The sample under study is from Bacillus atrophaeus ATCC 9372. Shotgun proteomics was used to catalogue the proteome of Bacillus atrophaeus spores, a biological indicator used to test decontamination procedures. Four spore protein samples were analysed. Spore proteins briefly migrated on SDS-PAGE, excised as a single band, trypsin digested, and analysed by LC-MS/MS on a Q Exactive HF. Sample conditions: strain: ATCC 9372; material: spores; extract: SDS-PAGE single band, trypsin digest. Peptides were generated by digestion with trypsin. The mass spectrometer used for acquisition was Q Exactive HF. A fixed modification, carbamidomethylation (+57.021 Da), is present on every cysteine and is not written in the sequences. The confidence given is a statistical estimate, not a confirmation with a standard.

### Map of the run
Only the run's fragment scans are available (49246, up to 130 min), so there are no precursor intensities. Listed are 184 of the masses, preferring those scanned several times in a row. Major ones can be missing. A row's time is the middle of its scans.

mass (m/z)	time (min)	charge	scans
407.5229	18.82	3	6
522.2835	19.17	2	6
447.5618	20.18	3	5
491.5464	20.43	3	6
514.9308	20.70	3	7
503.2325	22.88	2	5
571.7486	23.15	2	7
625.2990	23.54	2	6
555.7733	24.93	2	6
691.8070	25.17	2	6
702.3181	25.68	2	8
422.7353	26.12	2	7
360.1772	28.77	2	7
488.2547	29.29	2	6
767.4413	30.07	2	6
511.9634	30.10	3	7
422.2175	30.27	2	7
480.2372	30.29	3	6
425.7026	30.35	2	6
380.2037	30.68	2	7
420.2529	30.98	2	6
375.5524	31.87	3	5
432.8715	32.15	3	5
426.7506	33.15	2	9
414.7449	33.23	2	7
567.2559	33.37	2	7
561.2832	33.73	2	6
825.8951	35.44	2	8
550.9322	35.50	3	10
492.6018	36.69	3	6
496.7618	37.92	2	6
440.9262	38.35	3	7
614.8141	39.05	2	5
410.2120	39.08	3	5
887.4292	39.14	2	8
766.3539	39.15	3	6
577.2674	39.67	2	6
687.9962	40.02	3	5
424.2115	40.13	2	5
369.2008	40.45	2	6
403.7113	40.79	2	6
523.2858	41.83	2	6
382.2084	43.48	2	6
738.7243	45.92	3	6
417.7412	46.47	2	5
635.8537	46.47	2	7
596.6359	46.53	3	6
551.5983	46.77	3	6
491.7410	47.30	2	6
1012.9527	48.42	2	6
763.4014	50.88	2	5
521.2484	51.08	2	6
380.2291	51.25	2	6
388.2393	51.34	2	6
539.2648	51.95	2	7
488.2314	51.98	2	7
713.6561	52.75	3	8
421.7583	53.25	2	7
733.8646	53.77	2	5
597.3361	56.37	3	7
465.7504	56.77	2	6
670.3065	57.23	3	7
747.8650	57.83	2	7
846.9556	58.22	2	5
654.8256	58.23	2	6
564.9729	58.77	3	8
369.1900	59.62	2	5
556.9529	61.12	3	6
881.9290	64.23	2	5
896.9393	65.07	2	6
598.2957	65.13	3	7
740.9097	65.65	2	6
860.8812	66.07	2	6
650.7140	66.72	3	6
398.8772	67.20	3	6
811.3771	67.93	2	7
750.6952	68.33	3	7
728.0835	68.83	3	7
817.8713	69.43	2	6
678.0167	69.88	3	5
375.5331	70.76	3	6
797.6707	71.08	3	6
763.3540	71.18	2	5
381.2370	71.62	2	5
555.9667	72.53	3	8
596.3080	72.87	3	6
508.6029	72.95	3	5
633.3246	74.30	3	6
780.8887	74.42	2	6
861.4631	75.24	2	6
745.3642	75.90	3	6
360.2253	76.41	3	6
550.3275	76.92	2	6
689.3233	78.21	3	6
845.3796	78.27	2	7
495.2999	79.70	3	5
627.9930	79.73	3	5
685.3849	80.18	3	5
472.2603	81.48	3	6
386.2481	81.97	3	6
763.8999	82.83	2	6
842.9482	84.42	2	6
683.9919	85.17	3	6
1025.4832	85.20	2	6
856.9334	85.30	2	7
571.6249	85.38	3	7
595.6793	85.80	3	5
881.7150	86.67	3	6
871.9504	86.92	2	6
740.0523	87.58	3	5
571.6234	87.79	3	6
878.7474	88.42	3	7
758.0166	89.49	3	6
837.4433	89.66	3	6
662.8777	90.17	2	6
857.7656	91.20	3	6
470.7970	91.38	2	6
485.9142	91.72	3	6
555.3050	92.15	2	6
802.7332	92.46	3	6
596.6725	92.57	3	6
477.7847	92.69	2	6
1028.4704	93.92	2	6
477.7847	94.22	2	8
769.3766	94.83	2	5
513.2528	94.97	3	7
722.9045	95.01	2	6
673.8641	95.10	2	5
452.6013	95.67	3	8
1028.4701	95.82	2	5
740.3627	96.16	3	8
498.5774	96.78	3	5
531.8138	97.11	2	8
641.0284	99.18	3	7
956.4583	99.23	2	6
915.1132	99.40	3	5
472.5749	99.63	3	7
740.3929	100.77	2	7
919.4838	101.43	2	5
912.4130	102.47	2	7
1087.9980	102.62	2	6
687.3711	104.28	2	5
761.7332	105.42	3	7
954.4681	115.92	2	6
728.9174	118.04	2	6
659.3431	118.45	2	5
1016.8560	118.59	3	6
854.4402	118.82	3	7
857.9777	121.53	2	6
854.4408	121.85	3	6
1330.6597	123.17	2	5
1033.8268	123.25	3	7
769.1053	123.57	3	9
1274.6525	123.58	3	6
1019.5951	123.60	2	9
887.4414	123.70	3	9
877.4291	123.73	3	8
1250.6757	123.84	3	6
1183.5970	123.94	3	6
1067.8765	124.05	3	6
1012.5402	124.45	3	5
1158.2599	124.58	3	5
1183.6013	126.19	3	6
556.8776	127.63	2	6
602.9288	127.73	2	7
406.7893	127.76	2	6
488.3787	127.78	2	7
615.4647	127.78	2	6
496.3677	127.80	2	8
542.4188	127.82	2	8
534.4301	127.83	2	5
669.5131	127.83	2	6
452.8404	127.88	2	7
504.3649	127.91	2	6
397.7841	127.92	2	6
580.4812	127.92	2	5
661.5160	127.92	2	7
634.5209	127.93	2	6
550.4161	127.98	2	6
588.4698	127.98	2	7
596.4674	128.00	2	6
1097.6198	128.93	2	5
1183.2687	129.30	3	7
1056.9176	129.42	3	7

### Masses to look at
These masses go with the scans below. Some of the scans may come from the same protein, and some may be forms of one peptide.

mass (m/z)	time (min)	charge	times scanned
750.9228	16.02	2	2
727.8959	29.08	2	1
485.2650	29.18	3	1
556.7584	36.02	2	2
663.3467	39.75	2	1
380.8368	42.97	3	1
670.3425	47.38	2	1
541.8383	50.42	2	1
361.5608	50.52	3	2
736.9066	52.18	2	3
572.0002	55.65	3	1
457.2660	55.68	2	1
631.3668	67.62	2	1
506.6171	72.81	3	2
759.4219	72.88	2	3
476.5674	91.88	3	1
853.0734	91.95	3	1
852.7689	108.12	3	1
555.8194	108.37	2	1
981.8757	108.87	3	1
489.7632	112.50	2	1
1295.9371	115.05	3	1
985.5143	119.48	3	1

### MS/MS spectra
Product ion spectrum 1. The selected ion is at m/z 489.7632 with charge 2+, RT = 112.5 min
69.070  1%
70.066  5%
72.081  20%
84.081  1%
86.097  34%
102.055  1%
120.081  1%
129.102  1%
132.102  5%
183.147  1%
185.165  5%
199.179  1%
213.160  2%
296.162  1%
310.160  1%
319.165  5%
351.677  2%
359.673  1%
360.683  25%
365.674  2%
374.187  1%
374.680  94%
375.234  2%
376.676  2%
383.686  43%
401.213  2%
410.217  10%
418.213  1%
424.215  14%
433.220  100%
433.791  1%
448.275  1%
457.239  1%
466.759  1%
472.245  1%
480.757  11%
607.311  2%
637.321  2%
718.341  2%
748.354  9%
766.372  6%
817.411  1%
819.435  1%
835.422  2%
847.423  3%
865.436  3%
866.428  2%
Possible peptides:
- IVSLAPEVI + a calcium ion in place of two protons (+37.947 Da) (site open)	weak
From: Large ribosomal subunit protein uL14 (rplN, A0ABM5M3N6), if the peptide is right
Assignments:
ion	m/z
imm P	70.066
imm V	72.081
imm L/I	86.097
y1	132.102
a2	185.165
b2	213.160
prec-H2O^2	480.757
b7	748.354
y7	766.372
b8	847.423
y8	865.436

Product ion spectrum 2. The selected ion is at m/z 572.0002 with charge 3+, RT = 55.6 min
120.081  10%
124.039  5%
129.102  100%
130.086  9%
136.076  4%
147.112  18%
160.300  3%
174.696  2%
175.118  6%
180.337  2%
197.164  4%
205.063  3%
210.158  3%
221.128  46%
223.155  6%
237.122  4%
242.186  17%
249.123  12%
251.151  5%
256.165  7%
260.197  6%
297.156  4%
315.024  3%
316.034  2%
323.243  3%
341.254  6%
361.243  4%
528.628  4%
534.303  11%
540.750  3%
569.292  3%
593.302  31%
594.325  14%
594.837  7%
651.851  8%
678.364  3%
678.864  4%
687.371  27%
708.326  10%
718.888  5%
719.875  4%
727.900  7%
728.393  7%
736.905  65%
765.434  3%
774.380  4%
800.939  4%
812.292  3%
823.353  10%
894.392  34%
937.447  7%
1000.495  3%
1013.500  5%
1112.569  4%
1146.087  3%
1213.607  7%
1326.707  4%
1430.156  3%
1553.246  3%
Possible peptides:
- LKVADNSGAREVLTIK	very strong
From: Large ribosomal subunit protein uL14 (rplN, A0ABM5M3N6)
Assignments:
ion	m/z
y1-H2O	129.102
y1-NH3	130.086
y1	147.112
b2	242.186
y2	260.197
b3-H2O	323.243
b3	341.254
y3	361.243
y15^3	534.303
y12^2	651.851
y13-H2O^2	678.364
y13-NH3^2	678.864
y13^2	687.371
b14-H2O^2	718.888
b14^2	727.900
b7	728.393
y14^2	736.905
Likely also present: TFADDPTGYR, charge 2, m/z 571.76; its peaks: y1 175.118, b2 249.123, y5 593.302, y6 708.326, y7 823.353, y8 894.392

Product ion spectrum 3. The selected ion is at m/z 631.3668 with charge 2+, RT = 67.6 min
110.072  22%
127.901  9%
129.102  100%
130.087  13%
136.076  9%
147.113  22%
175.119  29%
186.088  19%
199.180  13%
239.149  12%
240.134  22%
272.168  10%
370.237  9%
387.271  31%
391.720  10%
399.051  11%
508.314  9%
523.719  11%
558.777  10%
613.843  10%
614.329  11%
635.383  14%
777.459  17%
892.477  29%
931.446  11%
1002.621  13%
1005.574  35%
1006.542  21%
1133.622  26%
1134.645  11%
Possible peptides:
- KQLDAAIAYIR	very strong
From: L-lysine 2,3-aminomutase (BATR1942_08565, A0ABM5LXL8)
Assignments:
ion	m/z
imm Y	136.076
y1	175.119
b2-H2O	239.149
b2-NH3	240.134
b3	370.237
y5	635.383
y7	777.459
y8	892.477
y9	1005.574
y10	1133.622

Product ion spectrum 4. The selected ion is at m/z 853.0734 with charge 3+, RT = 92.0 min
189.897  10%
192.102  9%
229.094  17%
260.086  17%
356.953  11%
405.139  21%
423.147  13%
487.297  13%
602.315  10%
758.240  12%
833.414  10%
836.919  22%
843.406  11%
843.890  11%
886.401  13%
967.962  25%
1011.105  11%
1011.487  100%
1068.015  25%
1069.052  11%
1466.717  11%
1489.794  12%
Possible peptides:
- DGSYISFDENACVIIRDDKSPR	strong
From: Large ribosomal subunit protein uL14 (rplN, A0ABM5M3N6)
Assignments:
ion	m/z
b3	260.086
b4-H2O	405.139
b4	423.147
y4	487.297
y5	602.315
y14^2	836.919
y16^2	967.962
y17^2	1011.487
y18^2	1068.015

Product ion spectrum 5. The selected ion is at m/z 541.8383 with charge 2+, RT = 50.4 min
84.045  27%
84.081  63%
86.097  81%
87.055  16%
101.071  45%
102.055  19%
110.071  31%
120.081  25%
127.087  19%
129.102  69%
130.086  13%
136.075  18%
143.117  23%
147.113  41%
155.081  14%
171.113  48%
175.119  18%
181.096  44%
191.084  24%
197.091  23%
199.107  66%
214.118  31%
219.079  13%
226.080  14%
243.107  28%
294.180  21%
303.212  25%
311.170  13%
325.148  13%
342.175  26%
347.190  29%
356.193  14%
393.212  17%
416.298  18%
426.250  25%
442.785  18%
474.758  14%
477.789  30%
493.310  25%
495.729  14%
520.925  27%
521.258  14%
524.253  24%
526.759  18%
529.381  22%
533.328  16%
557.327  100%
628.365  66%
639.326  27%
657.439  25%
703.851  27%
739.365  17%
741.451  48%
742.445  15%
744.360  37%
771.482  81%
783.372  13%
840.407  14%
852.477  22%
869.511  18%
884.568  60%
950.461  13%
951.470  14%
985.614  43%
Possible peptides:
- PTINQLIRK	very strong
From: Small ribosomal subunit protein uS12 (rpsL, A0ABM5M3Y7)
Assignments:
ion	m/z
imm Q-NH3	84.045
imm K-NH3	84.081
imm L/I	86.097
imm N	87.055
imm Q	101.071
y1-H2O	129.102
y1-NH3	130.086
y1	147.113
a2	171.113
b2-H2O	181.096
b2	199.107
b3-H2O	294.180
y2	303.212
internal INQ	356.193
y3	416.298
y7^2	442.785
y8^2	493.310
y4	529.381
prec-NH3^2	533.328
y5	657.439
y6	771.482
y7	884.568
y8	985.614

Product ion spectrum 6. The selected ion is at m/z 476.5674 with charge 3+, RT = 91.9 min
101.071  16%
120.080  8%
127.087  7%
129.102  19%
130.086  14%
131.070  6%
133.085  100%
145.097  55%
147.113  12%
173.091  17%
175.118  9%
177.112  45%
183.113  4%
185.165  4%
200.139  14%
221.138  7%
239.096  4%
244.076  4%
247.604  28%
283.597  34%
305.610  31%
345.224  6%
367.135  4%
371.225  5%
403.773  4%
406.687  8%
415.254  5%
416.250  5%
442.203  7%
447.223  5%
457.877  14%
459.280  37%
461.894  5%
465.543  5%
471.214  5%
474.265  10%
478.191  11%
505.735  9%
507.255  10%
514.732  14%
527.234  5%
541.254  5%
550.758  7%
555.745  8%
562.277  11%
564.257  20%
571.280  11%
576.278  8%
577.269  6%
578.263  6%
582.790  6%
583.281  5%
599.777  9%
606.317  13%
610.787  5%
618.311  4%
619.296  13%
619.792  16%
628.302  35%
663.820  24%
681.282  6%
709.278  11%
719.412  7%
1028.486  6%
Possible peptides:
- TANIGDVIVCTVK plus a calcium ion in place of two protons (+37.947 Da), site not determined	strong
From: Large ribosomal subunit protein uL14 (rplN, A0ABM5M3N6)
Assignments:
ion	m/z
y1-H2O	129.102
y1-NH3	130.086
a2	145.097
y1	147.113
b2	173.091
y9-H2O^2	505.735
y4	507.255
y9^2	514.732
y10-H2O^2	562.277
y10^2	571.280
y5	606.317
y11-H2O^2	619.296
y11-NH3^2	619.792
y11^2	628.302
y12^2	663.820
a7	681.282
b7	709.278
y6	719.412
y9	1028.486

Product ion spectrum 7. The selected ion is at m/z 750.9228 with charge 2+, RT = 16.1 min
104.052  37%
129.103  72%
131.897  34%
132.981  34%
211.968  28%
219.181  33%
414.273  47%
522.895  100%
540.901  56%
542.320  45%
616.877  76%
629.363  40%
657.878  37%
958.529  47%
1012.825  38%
Possible peptides:
- VSKVENSKSPALNK	strong
From: Small ribosomal subunit protein uS12 (rpsL, A0ABM5M3Y7)
Assignments:
ion	m/z
y1-H2O	129.103
b4	414.273
y5	542.320
y6	629.363
y12^2	657.878
y9	958.529

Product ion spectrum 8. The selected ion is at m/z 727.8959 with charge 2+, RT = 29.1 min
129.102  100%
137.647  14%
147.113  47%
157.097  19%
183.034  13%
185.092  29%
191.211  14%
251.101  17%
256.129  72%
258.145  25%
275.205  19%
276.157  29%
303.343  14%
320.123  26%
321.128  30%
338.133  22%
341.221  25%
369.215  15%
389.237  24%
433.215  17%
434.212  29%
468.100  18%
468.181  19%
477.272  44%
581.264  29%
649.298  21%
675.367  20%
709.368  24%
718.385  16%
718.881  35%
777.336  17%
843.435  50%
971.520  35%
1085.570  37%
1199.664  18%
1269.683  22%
Possible peptides:
- SPALNKGYNSFKK selected as M+1	very strong
From: Small ribosomal subunit protein uS12 (rpsL, A0ABM5M3Y7)
Assignments:
ion	m/z
y1-H2O	129.102
y1	147.113
a2	157.097
b2	185.092
b3	256.129
y2	275.205
a4	341.221
b4	369.215
y12-NH3^2	675.367
prec-H2O^2	718.385
prec-NH3^2	718.881
y7	843.435
y8	971.520
y9	1085.570
y11	1269.683

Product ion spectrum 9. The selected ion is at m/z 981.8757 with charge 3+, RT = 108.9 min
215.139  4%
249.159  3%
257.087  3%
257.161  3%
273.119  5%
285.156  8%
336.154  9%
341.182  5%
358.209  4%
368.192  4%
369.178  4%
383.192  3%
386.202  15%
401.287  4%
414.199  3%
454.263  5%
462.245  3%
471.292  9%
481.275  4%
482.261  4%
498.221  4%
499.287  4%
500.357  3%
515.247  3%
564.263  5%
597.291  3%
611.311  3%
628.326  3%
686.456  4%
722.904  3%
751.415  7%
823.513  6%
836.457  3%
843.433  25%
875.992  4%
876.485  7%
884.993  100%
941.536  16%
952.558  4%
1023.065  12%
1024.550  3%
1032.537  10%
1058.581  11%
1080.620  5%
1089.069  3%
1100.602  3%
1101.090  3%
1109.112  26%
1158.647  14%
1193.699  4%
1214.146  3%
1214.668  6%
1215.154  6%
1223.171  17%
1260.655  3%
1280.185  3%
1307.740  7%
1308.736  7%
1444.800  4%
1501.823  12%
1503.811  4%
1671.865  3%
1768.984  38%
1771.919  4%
Possible peptides:
- LTNGIEVTAYIPGIGHNLQEHSVVLIR	very strong
From: Small ribosomal subunit protein uS12 (rpsL, A0ABM5M3Y7)
Assignments:
ion	m/z
b2	215.139
internal TNG	273.119
internal NGI	285.156
internal TAY	336.154
a4	358.209
b4-H2O	368.192
b4-NH3	369.178
b4	386.202
y3	401.287
internal NGIE	414.199
internal PGIGH	462.245
a5	471.292
b5-H2O	481.275
b5-NH3	482.261
b5	499.287
y4	500.357
b6-NH3	611.311
b6	628.326
y6	686.456
y12^2	722.904
y13^2	751.415
y7	823.513
y16-H2O^2	875.992
y16-NH3^2	876.485
y16^2	884.993
y17^2	941.536
y8	952.558
y18^2	1023.065
y19^2	1058.581
y9	1080.620
y20-NH3^2	1100.602
y20^2	1109.112
y21^2	1158.647
y10	1193.699
y22^2	1223.171
y11	1307.740
y11+i	1308.736
y12	1444.800
y13	1501.823
y16	1768.984

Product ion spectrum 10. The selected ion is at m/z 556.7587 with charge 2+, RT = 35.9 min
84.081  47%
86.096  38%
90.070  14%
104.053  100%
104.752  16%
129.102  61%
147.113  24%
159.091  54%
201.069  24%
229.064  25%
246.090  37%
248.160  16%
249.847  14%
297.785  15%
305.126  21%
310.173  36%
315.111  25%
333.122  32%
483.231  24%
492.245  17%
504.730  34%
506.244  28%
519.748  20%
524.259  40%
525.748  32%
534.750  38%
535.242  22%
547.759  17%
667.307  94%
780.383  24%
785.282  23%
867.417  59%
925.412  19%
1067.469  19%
Possible peptides:
- MNSISNSMTK	very strong
From: Oxidoreductase (BATR1942_02210, A0ABN3Z949)
Assignments:
ion	m/z
imm K-NH3	84.081
imm L/I	86.096
imm M	104.053
y1-H2O	129.102
y1	147.113
b2-NH3	229.064
b2	246.090
y2	248.160
a3	305.126
b3-H2O	315.111
b3	333.122
y6	667.307
y7	780.383
y8	867.417

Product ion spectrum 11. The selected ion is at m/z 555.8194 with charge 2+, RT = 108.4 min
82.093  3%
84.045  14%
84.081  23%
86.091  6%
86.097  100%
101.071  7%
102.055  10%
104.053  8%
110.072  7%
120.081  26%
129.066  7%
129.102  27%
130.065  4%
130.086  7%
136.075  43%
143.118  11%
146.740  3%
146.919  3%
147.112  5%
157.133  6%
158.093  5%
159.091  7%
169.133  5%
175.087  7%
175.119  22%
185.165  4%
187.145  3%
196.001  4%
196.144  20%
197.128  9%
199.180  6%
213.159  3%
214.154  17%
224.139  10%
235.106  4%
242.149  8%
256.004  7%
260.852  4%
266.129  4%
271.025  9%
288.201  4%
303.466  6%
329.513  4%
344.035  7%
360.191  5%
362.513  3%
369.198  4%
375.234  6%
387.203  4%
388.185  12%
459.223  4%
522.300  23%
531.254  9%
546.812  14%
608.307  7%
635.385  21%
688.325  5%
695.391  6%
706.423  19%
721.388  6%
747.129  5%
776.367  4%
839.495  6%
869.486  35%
Possible peptides:
- QLYALFSIR	very strong
From: DUF2515 domain-containing protein (BATR1942_09010, A0ABM5LXS1)
Assignments:
ion	m/z
imm Q-NH3	84.045
imm L/I	86.097
a1	101.071
imm F	120.081
imm Y	136.075
y1-NH3	158.093
y1	175.119
a2	214.154
b2-H2O	224.139
internal YA	235.106
b2	242.149
y2	288.201
y3	375.234
b3-H2O	387.203
b3-NH3	388.185
b4-NH3	459.223
y4	522.300
prec-H2O^2	546.812
y5	635.385
y6	706.423
y7	869.486

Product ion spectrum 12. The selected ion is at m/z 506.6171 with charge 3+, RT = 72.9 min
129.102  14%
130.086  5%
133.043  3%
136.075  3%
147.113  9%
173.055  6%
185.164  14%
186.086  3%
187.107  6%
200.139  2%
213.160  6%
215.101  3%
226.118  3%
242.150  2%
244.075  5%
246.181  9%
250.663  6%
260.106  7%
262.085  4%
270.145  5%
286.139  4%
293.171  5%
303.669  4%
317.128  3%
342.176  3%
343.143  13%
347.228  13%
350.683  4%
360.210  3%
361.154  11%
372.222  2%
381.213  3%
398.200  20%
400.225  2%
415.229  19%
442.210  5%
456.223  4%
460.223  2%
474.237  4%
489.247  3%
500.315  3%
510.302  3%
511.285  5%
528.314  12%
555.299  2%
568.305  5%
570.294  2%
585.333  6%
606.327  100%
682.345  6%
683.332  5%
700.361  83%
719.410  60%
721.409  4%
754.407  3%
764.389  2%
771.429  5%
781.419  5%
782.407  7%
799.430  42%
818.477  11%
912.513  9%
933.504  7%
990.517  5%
Against scan 6, this peptide measures about 90.15 Da heavier. The peaks in common include that scan's y1, y5 and y6. Shifted by that mass: that scan's b7 to 799.430 (b8 here).
Possible peptides:
- KTANIGDVIVCTVK	very strong
From: Large ribosomal subunit protein uL14 (rplN, A0ABM5M3N6)
Assignments:
ion	m/z
y1-H2O	129.102
y1-NH3	130.086
imm C(cam)	133.043
y1	147.113
internal GD	173.055
internal VI-CO	185.164
internal AN	186.086
internal DV-CO	187.107
internal VI	213.160
internal DV	215.101
internal CT-H2O	244.075
y2	246.181
internal VC	260.106
internal CT	262.085
internal IGD	286.139
b6^2	293.171
y5^2	303.669
internal VCT-H2O	343.143
y3	347.228
b7^2	350.683
y6^2	360.210
internal VCT	361.154
b4-NH3	398.200
b4	415.229
internal VCTV	460.223
internal IVCT	474.237
y4-H2O	489.247
a5	500.315
b5-H2O	510.302
b5-NH3	511.285
b5	528.314
b6-NH3	568.305
b6	585.333
y5	606.327
b7-H2O	682.345
b7-NH3	683.332
b7	700.361
y6	719.410
a8	771.429
b8-H2O	781.419
b8-NH3	782.407
b8	799.430
y7	818.477
b9	912.513
y8	933.504

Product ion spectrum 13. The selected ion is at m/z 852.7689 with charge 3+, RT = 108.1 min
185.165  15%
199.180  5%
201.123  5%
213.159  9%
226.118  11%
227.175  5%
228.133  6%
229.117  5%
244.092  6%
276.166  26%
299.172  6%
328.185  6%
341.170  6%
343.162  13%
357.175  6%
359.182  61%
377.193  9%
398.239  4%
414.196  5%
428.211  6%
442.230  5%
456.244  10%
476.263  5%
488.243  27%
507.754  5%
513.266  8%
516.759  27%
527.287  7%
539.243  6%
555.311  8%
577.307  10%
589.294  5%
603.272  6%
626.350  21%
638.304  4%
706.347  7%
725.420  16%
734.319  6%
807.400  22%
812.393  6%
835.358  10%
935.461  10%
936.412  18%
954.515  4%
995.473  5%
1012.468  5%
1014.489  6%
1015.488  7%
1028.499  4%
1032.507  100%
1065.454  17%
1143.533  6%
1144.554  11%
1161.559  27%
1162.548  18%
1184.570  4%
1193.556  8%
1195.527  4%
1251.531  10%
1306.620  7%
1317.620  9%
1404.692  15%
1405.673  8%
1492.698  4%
Possible peptides: unidentified
Several fragments fit a peptide of similar m/z: YKGLGEMNATQLWETTMDPDTR, charge 3, m/z 853.06; its peaks: y2 276.166, y4 488.243, y5 603.272, y7 835.358, y8 936.412, y9 1065.454, b11 1193.556, y10 1251.531

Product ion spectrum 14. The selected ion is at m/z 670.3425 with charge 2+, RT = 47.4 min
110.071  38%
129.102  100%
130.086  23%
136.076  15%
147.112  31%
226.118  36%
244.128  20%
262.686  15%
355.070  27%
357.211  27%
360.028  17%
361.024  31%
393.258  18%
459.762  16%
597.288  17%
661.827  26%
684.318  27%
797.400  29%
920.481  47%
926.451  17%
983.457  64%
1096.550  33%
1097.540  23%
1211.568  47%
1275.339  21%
Possible peptides:
- KDIGELSGYTEK	very strong
From: Proton/glutamate symport protein (BATR1942_19815, A0ABM5M416)
Assignments:
ion	m/z
y1-H2O	129.102
y1-NH3	130.086
imm Y	136.076
y1	147.112
b2-H2O	226.118
b2	244.128
b3	357.211
y5	597.288
prec-NH3^2	661.827
y6	684.318
y7	797.400
y8	926.451
y9	983.457
y10	1096.550
y11	1211.568

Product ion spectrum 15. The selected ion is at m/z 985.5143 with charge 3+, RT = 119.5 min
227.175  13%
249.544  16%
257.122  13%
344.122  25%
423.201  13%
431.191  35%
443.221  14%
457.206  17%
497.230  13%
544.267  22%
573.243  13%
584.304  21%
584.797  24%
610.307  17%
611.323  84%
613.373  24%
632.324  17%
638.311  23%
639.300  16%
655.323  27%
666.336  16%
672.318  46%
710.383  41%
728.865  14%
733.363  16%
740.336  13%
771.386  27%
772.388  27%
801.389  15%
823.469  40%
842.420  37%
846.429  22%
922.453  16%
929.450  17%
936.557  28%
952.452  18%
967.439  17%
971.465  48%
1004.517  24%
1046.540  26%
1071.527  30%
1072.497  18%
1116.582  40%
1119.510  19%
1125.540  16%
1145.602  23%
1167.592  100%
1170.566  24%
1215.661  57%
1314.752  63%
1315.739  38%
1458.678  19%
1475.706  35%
Possible peptides:
- NGLTVSPDYSIEQAPAFDILIVPGGPGAR	weak
From: ThiJ/PfpI domain-containing protein (BATR1942_15215, A0ABN3ZI54), if the peptide is right
Assignments:
ion	m/z
y7	611.323
y8	710.383
y9	823.469
b9-H2O	929.450
y10	936.557
b14-NH3	1458.678
b14	1475.706

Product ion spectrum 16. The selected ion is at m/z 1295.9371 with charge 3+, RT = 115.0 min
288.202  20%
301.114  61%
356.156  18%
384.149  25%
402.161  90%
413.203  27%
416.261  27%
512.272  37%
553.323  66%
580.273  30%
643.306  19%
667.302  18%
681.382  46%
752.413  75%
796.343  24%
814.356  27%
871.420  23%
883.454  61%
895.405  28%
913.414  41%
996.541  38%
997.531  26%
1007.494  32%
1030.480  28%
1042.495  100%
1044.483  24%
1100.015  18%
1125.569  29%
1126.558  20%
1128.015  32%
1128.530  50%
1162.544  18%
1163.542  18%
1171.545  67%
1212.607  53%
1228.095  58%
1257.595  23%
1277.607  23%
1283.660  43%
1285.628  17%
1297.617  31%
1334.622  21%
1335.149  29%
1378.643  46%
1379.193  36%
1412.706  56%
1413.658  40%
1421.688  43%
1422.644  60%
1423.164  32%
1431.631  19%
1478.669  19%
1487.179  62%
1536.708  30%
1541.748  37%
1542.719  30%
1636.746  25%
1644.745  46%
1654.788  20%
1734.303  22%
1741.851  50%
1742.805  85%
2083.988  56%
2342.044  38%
Possible peptides:
- DGQTPVSEVMSSNVISGNPNMSLEEASELMAQHQIR	very strong
From: Oxidoreductase (BATR1942_02210, A0ABN3Z949)
Assignments:
ion	m/z
y2	288.202
b3	301.114
internal SGNP	356.156
b4-H2O	384.149
b4	402.161
internal PVSE	413.203
y3	416.261
internal PVSEV	512.272
y4	553.323
b6-H2O	580.273
internal PVSEVM	643.306
b7-H2O	667.302
y5	681.382
y6	752.413
b8-H2O	796.343
b8	814.356
y15^2	871.420
y7	883.454
b9-H2O	895.405
b9	913.414
y8	996.541
y18^2	1042.495
b10	1044.483
y9	1125.569
y20^2	1128.015
y21-H2O^2	1162.544
y21^2	1171.545
y10	1212.607
y22^2	1228.095
y35^3	1257.595
y23^2	1277.607
y11	1283.660
y24^2	1334.622
y12	1412.706
b14-H2O	1413.658
y26^2	1421.688
b14	1431.631
y27-NH3^2	1478.669
y27^2	1487.179
y28^2	1536.708
y13	1541.748
y30^2	1644.745
y32-NH3^2	1734.303
y15	1741.851
y32^2	1742.805
y18	2083.988
y21	2342.044

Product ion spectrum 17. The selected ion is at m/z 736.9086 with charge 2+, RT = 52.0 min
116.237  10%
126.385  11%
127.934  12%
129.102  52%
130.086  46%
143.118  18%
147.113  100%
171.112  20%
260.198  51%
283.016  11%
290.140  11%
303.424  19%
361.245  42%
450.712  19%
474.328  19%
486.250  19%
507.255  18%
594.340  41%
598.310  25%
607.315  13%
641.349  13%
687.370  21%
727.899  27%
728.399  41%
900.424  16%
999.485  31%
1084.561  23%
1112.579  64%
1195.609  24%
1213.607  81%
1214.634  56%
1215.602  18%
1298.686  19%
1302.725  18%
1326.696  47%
Relative to scan 2, the neutral mass is about 241.18 Da lighter. Recurring here: that scan's y1, y2, y3 and y13^2. Shifted by that mass, divided by the ion's charge: that scan's b14^2 to 607.315 (b12^2 here).
Possible peptides:
- VADNSGAREVLTIK	very strong
From: Large ribosomal subunit protein uL14 (rplN, A0ABM5M3N6)
Assignments:
ion	m/z
y1-H2O	129.102
y1-NH3	130.086
a2	143.118
y1	147.113
b2	171.112
y2	260.198
y3	361.245
b9^2	450.712
y4	474.328
y11^2	594.340
b12-H2O^2	598.310
b12^2	607.315
y13^2	687.370
prec-H2O^2	727.899
prec-NH3^2	728.399
b9	900.424
b10	999.485
b11	1112.579
b12-H2O	1195.609
b12	1213.607
y12	1302.725
b13	1326.696

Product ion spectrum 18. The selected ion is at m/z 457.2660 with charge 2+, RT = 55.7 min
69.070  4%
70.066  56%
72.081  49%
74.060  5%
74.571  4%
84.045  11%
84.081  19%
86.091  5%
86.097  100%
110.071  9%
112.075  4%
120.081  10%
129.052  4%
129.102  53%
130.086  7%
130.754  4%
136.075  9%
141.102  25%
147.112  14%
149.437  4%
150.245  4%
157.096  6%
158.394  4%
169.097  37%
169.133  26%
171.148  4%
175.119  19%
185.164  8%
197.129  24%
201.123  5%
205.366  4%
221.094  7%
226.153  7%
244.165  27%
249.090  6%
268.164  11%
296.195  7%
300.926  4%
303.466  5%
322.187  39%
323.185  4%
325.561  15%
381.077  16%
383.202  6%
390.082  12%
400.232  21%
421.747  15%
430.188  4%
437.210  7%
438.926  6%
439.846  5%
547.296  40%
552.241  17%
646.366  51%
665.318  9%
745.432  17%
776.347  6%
Possible peptides:
- APVVFPQR	very strong
From: L-lysine 2,3-aminomutase (BATR1942_08565, A0ABM5LXL8)
Assignments:
ion	m/z
imm P	70.066
imm V	72.081
imm Q-NH3	84.045
imm F	120.081
a2	141.102
b2	169.097
y1	175.119
b3	268.164
internal PVV	296.195
y3-NH3	383.202
y3	400.232
y7^2	421.747
y4	547.296
y5	646.366
y6	745.432

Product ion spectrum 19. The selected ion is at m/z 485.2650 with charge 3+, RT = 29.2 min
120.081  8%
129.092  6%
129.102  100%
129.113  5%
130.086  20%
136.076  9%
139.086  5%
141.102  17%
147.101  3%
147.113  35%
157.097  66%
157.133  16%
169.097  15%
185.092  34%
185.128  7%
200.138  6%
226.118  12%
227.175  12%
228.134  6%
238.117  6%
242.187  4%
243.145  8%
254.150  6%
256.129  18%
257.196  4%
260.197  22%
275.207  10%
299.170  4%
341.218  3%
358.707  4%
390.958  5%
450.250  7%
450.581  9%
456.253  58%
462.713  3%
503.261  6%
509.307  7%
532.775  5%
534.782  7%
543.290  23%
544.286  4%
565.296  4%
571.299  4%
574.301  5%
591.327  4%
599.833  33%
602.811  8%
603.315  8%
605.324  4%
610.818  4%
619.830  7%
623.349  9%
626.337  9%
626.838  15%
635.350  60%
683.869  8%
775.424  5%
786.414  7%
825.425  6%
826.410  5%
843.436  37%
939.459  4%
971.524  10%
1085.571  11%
Possible peptides:
- SPALNKGYNSFKK	very strong
From: Small ribosomal subunit protein uS12 (rpsL, A0ABM5M3Y7)
Assignments:
ion	m/z
imm F	120.081
y1-H2O	129.102
y1-NH3	130.086
imm Y	136.076
internal PA-CO	141.102
y1	147.113
a2	157.097
internal AL-CO	157.133
internal PA	169.097
b2	185.092
internal AL	185.128
a3	228.134
b3-H2O	238.117
internal NK	243.145
b3	256.129
y2-H2O	257.196
y2	275.207
internal ALN	299.170
y12^3	456.253
y4	509.307
y9-NH3^2	534.782
y9^2	543.290
y10^2	599.833
y5	623.349
y11-NH3^2	626.838
y11^2	635.350
y6	786.414
y7-H2O	825.425
y7-NH3	826.410
y7	843.436
y8	971.524
y9	1085.571

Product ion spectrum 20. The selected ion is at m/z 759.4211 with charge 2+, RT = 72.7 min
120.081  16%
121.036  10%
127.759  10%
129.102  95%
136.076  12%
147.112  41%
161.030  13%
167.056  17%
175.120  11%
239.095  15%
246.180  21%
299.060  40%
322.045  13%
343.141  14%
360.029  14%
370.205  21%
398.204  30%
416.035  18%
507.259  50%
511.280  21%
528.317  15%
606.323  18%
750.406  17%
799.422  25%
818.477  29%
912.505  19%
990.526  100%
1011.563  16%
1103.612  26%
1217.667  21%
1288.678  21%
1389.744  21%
The same neutral mass as scan 12, at another charge and at about the same time. Recurring here: scan 12's b5, b8, b9, y1, y2, y5 and y7.
Possible peptides:
- KTANIGDVIVCTVK	very strong
From: Large ribosomal subunit protein uL14 (rplN, A0ABM5M3N6)
Assignments:
ion	m/z
y1-H2O	129.102
y1	147.112
y2	246.180
b4-NH3	398.204
y4	507.259
b5-NH3	511.280
b5	528.317
y5	606.323
prec-H2O^2	750.406
b8	799.422
y7	818.477
b9	912.505
y9	990.526
y10	1103.612
y11	1217.667
y12	1288.678
y13	1389.744

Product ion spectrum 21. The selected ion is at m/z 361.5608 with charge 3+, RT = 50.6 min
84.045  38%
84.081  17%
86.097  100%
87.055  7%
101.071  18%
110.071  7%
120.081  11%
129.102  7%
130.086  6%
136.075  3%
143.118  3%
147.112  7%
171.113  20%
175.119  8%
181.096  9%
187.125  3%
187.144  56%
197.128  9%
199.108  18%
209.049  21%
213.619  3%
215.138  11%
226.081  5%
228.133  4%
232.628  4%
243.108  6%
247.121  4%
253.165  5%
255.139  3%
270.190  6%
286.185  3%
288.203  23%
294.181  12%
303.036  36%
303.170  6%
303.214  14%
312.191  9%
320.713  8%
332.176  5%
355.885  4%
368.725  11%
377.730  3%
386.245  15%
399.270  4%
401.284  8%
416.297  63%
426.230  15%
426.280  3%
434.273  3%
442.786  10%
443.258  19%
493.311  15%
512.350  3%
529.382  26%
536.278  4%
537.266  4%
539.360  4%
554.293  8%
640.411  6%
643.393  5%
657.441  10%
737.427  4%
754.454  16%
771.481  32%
Same neutral mass as scan 5, at another charge and at about the same time. Recurring here: that scan's y1, y2, y3, y4, y5, y6, y7^2 and y8^2.
Possible peptides:
- PTINQLIRK	very strong
From: Small ribosomal subunit protein uS12 (rpsL, A0ABM5M3Y7)
Assignments:
ion	m/z
imm Q-NH3	84.045
imm K-NH3	84.081
imm L/I	86.097
imm N	87.055
imm Q	101.071
y1-H2O	129.102
y1-NH3	130.086
y1	147.112
a2	171.113
b2-H2O	181.096
internal TI-CO	187.144
internal TI-H2O	197.128
b2	199.108
internal TI	215.138
internal IN	228.133
internal NQ	243.108
internal IR	270.190
y2-NH3	286.185
b3-H2O	294.181
y2	303.214
b3	312.191
y5-NH3^2	320.713
prec-NH3^3	355.885
y6-NH3^2	377.730
y6^2	386.245
y3-NH3	399.270
y3	416.297
b4	426.230
y7-NH3^2	434.273
y7^2	442.786
y8^2	493.311
y4-NH3	512.350
y4	529.382
b5-H2O	536.278
b5-NH3	537.266
b5	554.293
y5-NH3	640.411
y5	657.441
y6-NH3	754.454
y6	771.481

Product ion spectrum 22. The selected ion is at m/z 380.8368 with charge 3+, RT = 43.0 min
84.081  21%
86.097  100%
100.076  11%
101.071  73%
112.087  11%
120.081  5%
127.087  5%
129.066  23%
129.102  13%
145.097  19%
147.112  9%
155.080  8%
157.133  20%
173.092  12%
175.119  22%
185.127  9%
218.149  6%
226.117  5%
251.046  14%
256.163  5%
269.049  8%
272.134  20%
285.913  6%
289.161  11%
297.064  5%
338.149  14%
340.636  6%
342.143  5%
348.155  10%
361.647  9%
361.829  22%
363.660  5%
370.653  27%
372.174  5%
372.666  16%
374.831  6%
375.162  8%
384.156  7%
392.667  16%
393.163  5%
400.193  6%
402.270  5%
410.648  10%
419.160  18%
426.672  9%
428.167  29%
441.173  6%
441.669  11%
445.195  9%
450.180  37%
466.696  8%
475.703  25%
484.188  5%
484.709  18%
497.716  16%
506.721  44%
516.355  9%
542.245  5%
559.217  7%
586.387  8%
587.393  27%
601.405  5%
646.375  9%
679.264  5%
Possible peptides:
- GALDTAGVENR with a calcium ion in place of two protons (+37.947 Da); the site is not settled	strong
From: Small ribosomal subunit protein uS12 (rpsL, A0ABM5M3Y7)
Assignments:
ion	m/z
imm L/I	86.097
a2	101.071
imm R-NH3	112.087
b2	129.066
internal TA-CO	145.097
internal TA-H2O	155.080
internal AL-CO	157.133
internal TA	173.092
y1	175.119
internal AL	185.127
y2-NH3	272.134
y2	289.161
y9^3	338.149
y6^2	342.143
y10^3	361.829
prec-H2O^3	374.831
prec-NH3^3	375.162
y7-NH3^2	384.156
y7^2	392.667
y8-H2O^2	441.173
y8-NH3^2	441.669
y8^2	450.180
y9-H2O^2	497.716
y9^2	506.721
y10^2	542.245

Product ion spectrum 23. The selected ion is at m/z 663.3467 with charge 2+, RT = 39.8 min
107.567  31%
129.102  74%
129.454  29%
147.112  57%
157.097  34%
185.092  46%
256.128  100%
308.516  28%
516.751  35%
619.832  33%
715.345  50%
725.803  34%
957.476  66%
Against scan 19, this peptide measures about 128.09 Da lighter. Shared peaks include scan 19's b2, b3 and y1. Shifted by that mass: that scan's y7 to 715.345 (y6 here), y9 to 957.476 (y8 here).
Possible peptides:
- SPALNKGYNSFK	very strong
From: Small ribosomal subunit protein uS12 (rpsL, A0ABM5M3Y7)
Assignments:
ion	m/z
y1-H2O	129.102
y1	147.112
a2	157.097
b2	185.092
b3	256.128
b10^2	516.751
y11^2	619.832
y6	715.345
y8	957.476

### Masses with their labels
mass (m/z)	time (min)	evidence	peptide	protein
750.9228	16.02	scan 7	VSKVENSKSPALNK	rpsL
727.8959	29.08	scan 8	SPALNKGYNSFKK selected as M+1	rpsL
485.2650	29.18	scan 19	SPALNKGYNSFKK	rpsL
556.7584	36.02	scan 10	MNSISNSMTK	Oxidoreductase (A0ABN3Z949)
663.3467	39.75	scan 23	SPALNKGYNSFK	rpsL
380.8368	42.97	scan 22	GALDTAGVENR plus a calcium ion in place of two protons (+37.947 Da), site not determined	rpsL
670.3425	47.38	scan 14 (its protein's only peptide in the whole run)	KDIGELSGYTEK	Proton/glutamate symport protein (A0ABM5M416) (rests on one peptide)
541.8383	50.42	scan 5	PTINQLIRK	rpsL
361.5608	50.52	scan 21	PTINQLIRK	rpsL
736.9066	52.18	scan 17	VADNSGAREVLTIK	rplN
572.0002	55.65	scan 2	LKVADNSGAREVLTIK	rplN
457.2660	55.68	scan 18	APVVFPQR	L-lysine 2,3-aminomutase (A0ABM5LXL8)
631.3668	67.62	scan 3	KQLDAAIAYIR	L-lysine 2,3-aminomutase (A0ABM5LXL8)
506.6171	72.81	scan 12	KTANIGDVIVCTVK	rplN
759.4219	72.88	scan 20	KTANIGDVIVCTVK	rplN
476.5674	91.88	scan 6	TANIGDVIVCTVK plus a calcium ion in place of two protons (+37.947 Da), site not determined	rplN
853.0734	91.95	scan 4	DGSYISFDENACVIIRDDKSPR	rplN
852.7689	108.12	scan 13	unassigned	-
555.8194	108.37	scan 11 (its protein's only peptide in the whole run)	QLYALFSIR	DUF2515 domain-containing protein (A0ABM5LXS1) (rests on one peptide)
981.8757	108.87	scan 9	LTNGIEVTAYIPGIGHNLQEHSVVLIR	rpsL
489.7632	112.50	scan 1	IVSLAPEVI plus a calcium ion in place of two protons (+37.947 Da), site not determined (uncertain)	rplN, if the peptide is right
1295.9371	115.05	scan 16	DGQTPVSEVMSSNVISGNPNMSLEEASELMAQHQIR	Oxidoreductase (A0ABN3Z949)
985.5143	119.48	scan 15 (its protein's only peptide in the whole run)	NGLTVSPDYSIEQAPAFDILIVPGGPGAR (uncertain)	ThiJ/PfpI domain-containing protein (A0ABN3ZI54), if the peptide is right (rests on one peptide)

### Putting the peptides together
- Scans 2, 4, 6, 12, 17 and 20: 5 peptides of Large ribosomal subunit protein uL14 (rplN, A0ABM5M3N6). These scans cover residues 8-23, 31-44 and 73-94 of its 122 residues. Scan 1 may belong here too.
- Scans 3 and 18: 2 peptides of L-lysine 2,3-aminomutase (BATR1942_08565, A0ABM5LXL8). These scans cover residues 157-167 and 212-219 of its 472 residues.
- Scans 5, 7, 8, 9, 19, 21, 22 and 23: 6 peptides of Small ribosomal subunit protein uS12 (rpsL, A0ABM5M3Y7). These scans cover residues 2-10, 13-33, 70-96 and 113-123 of its 138 residues.
- Scans 10 and 16: 2 peptides of Oxidoreductase (BATR1942_02210, A0ABN3Z949). These scans cover residues 1-10 and 63-98 of its 140 residues.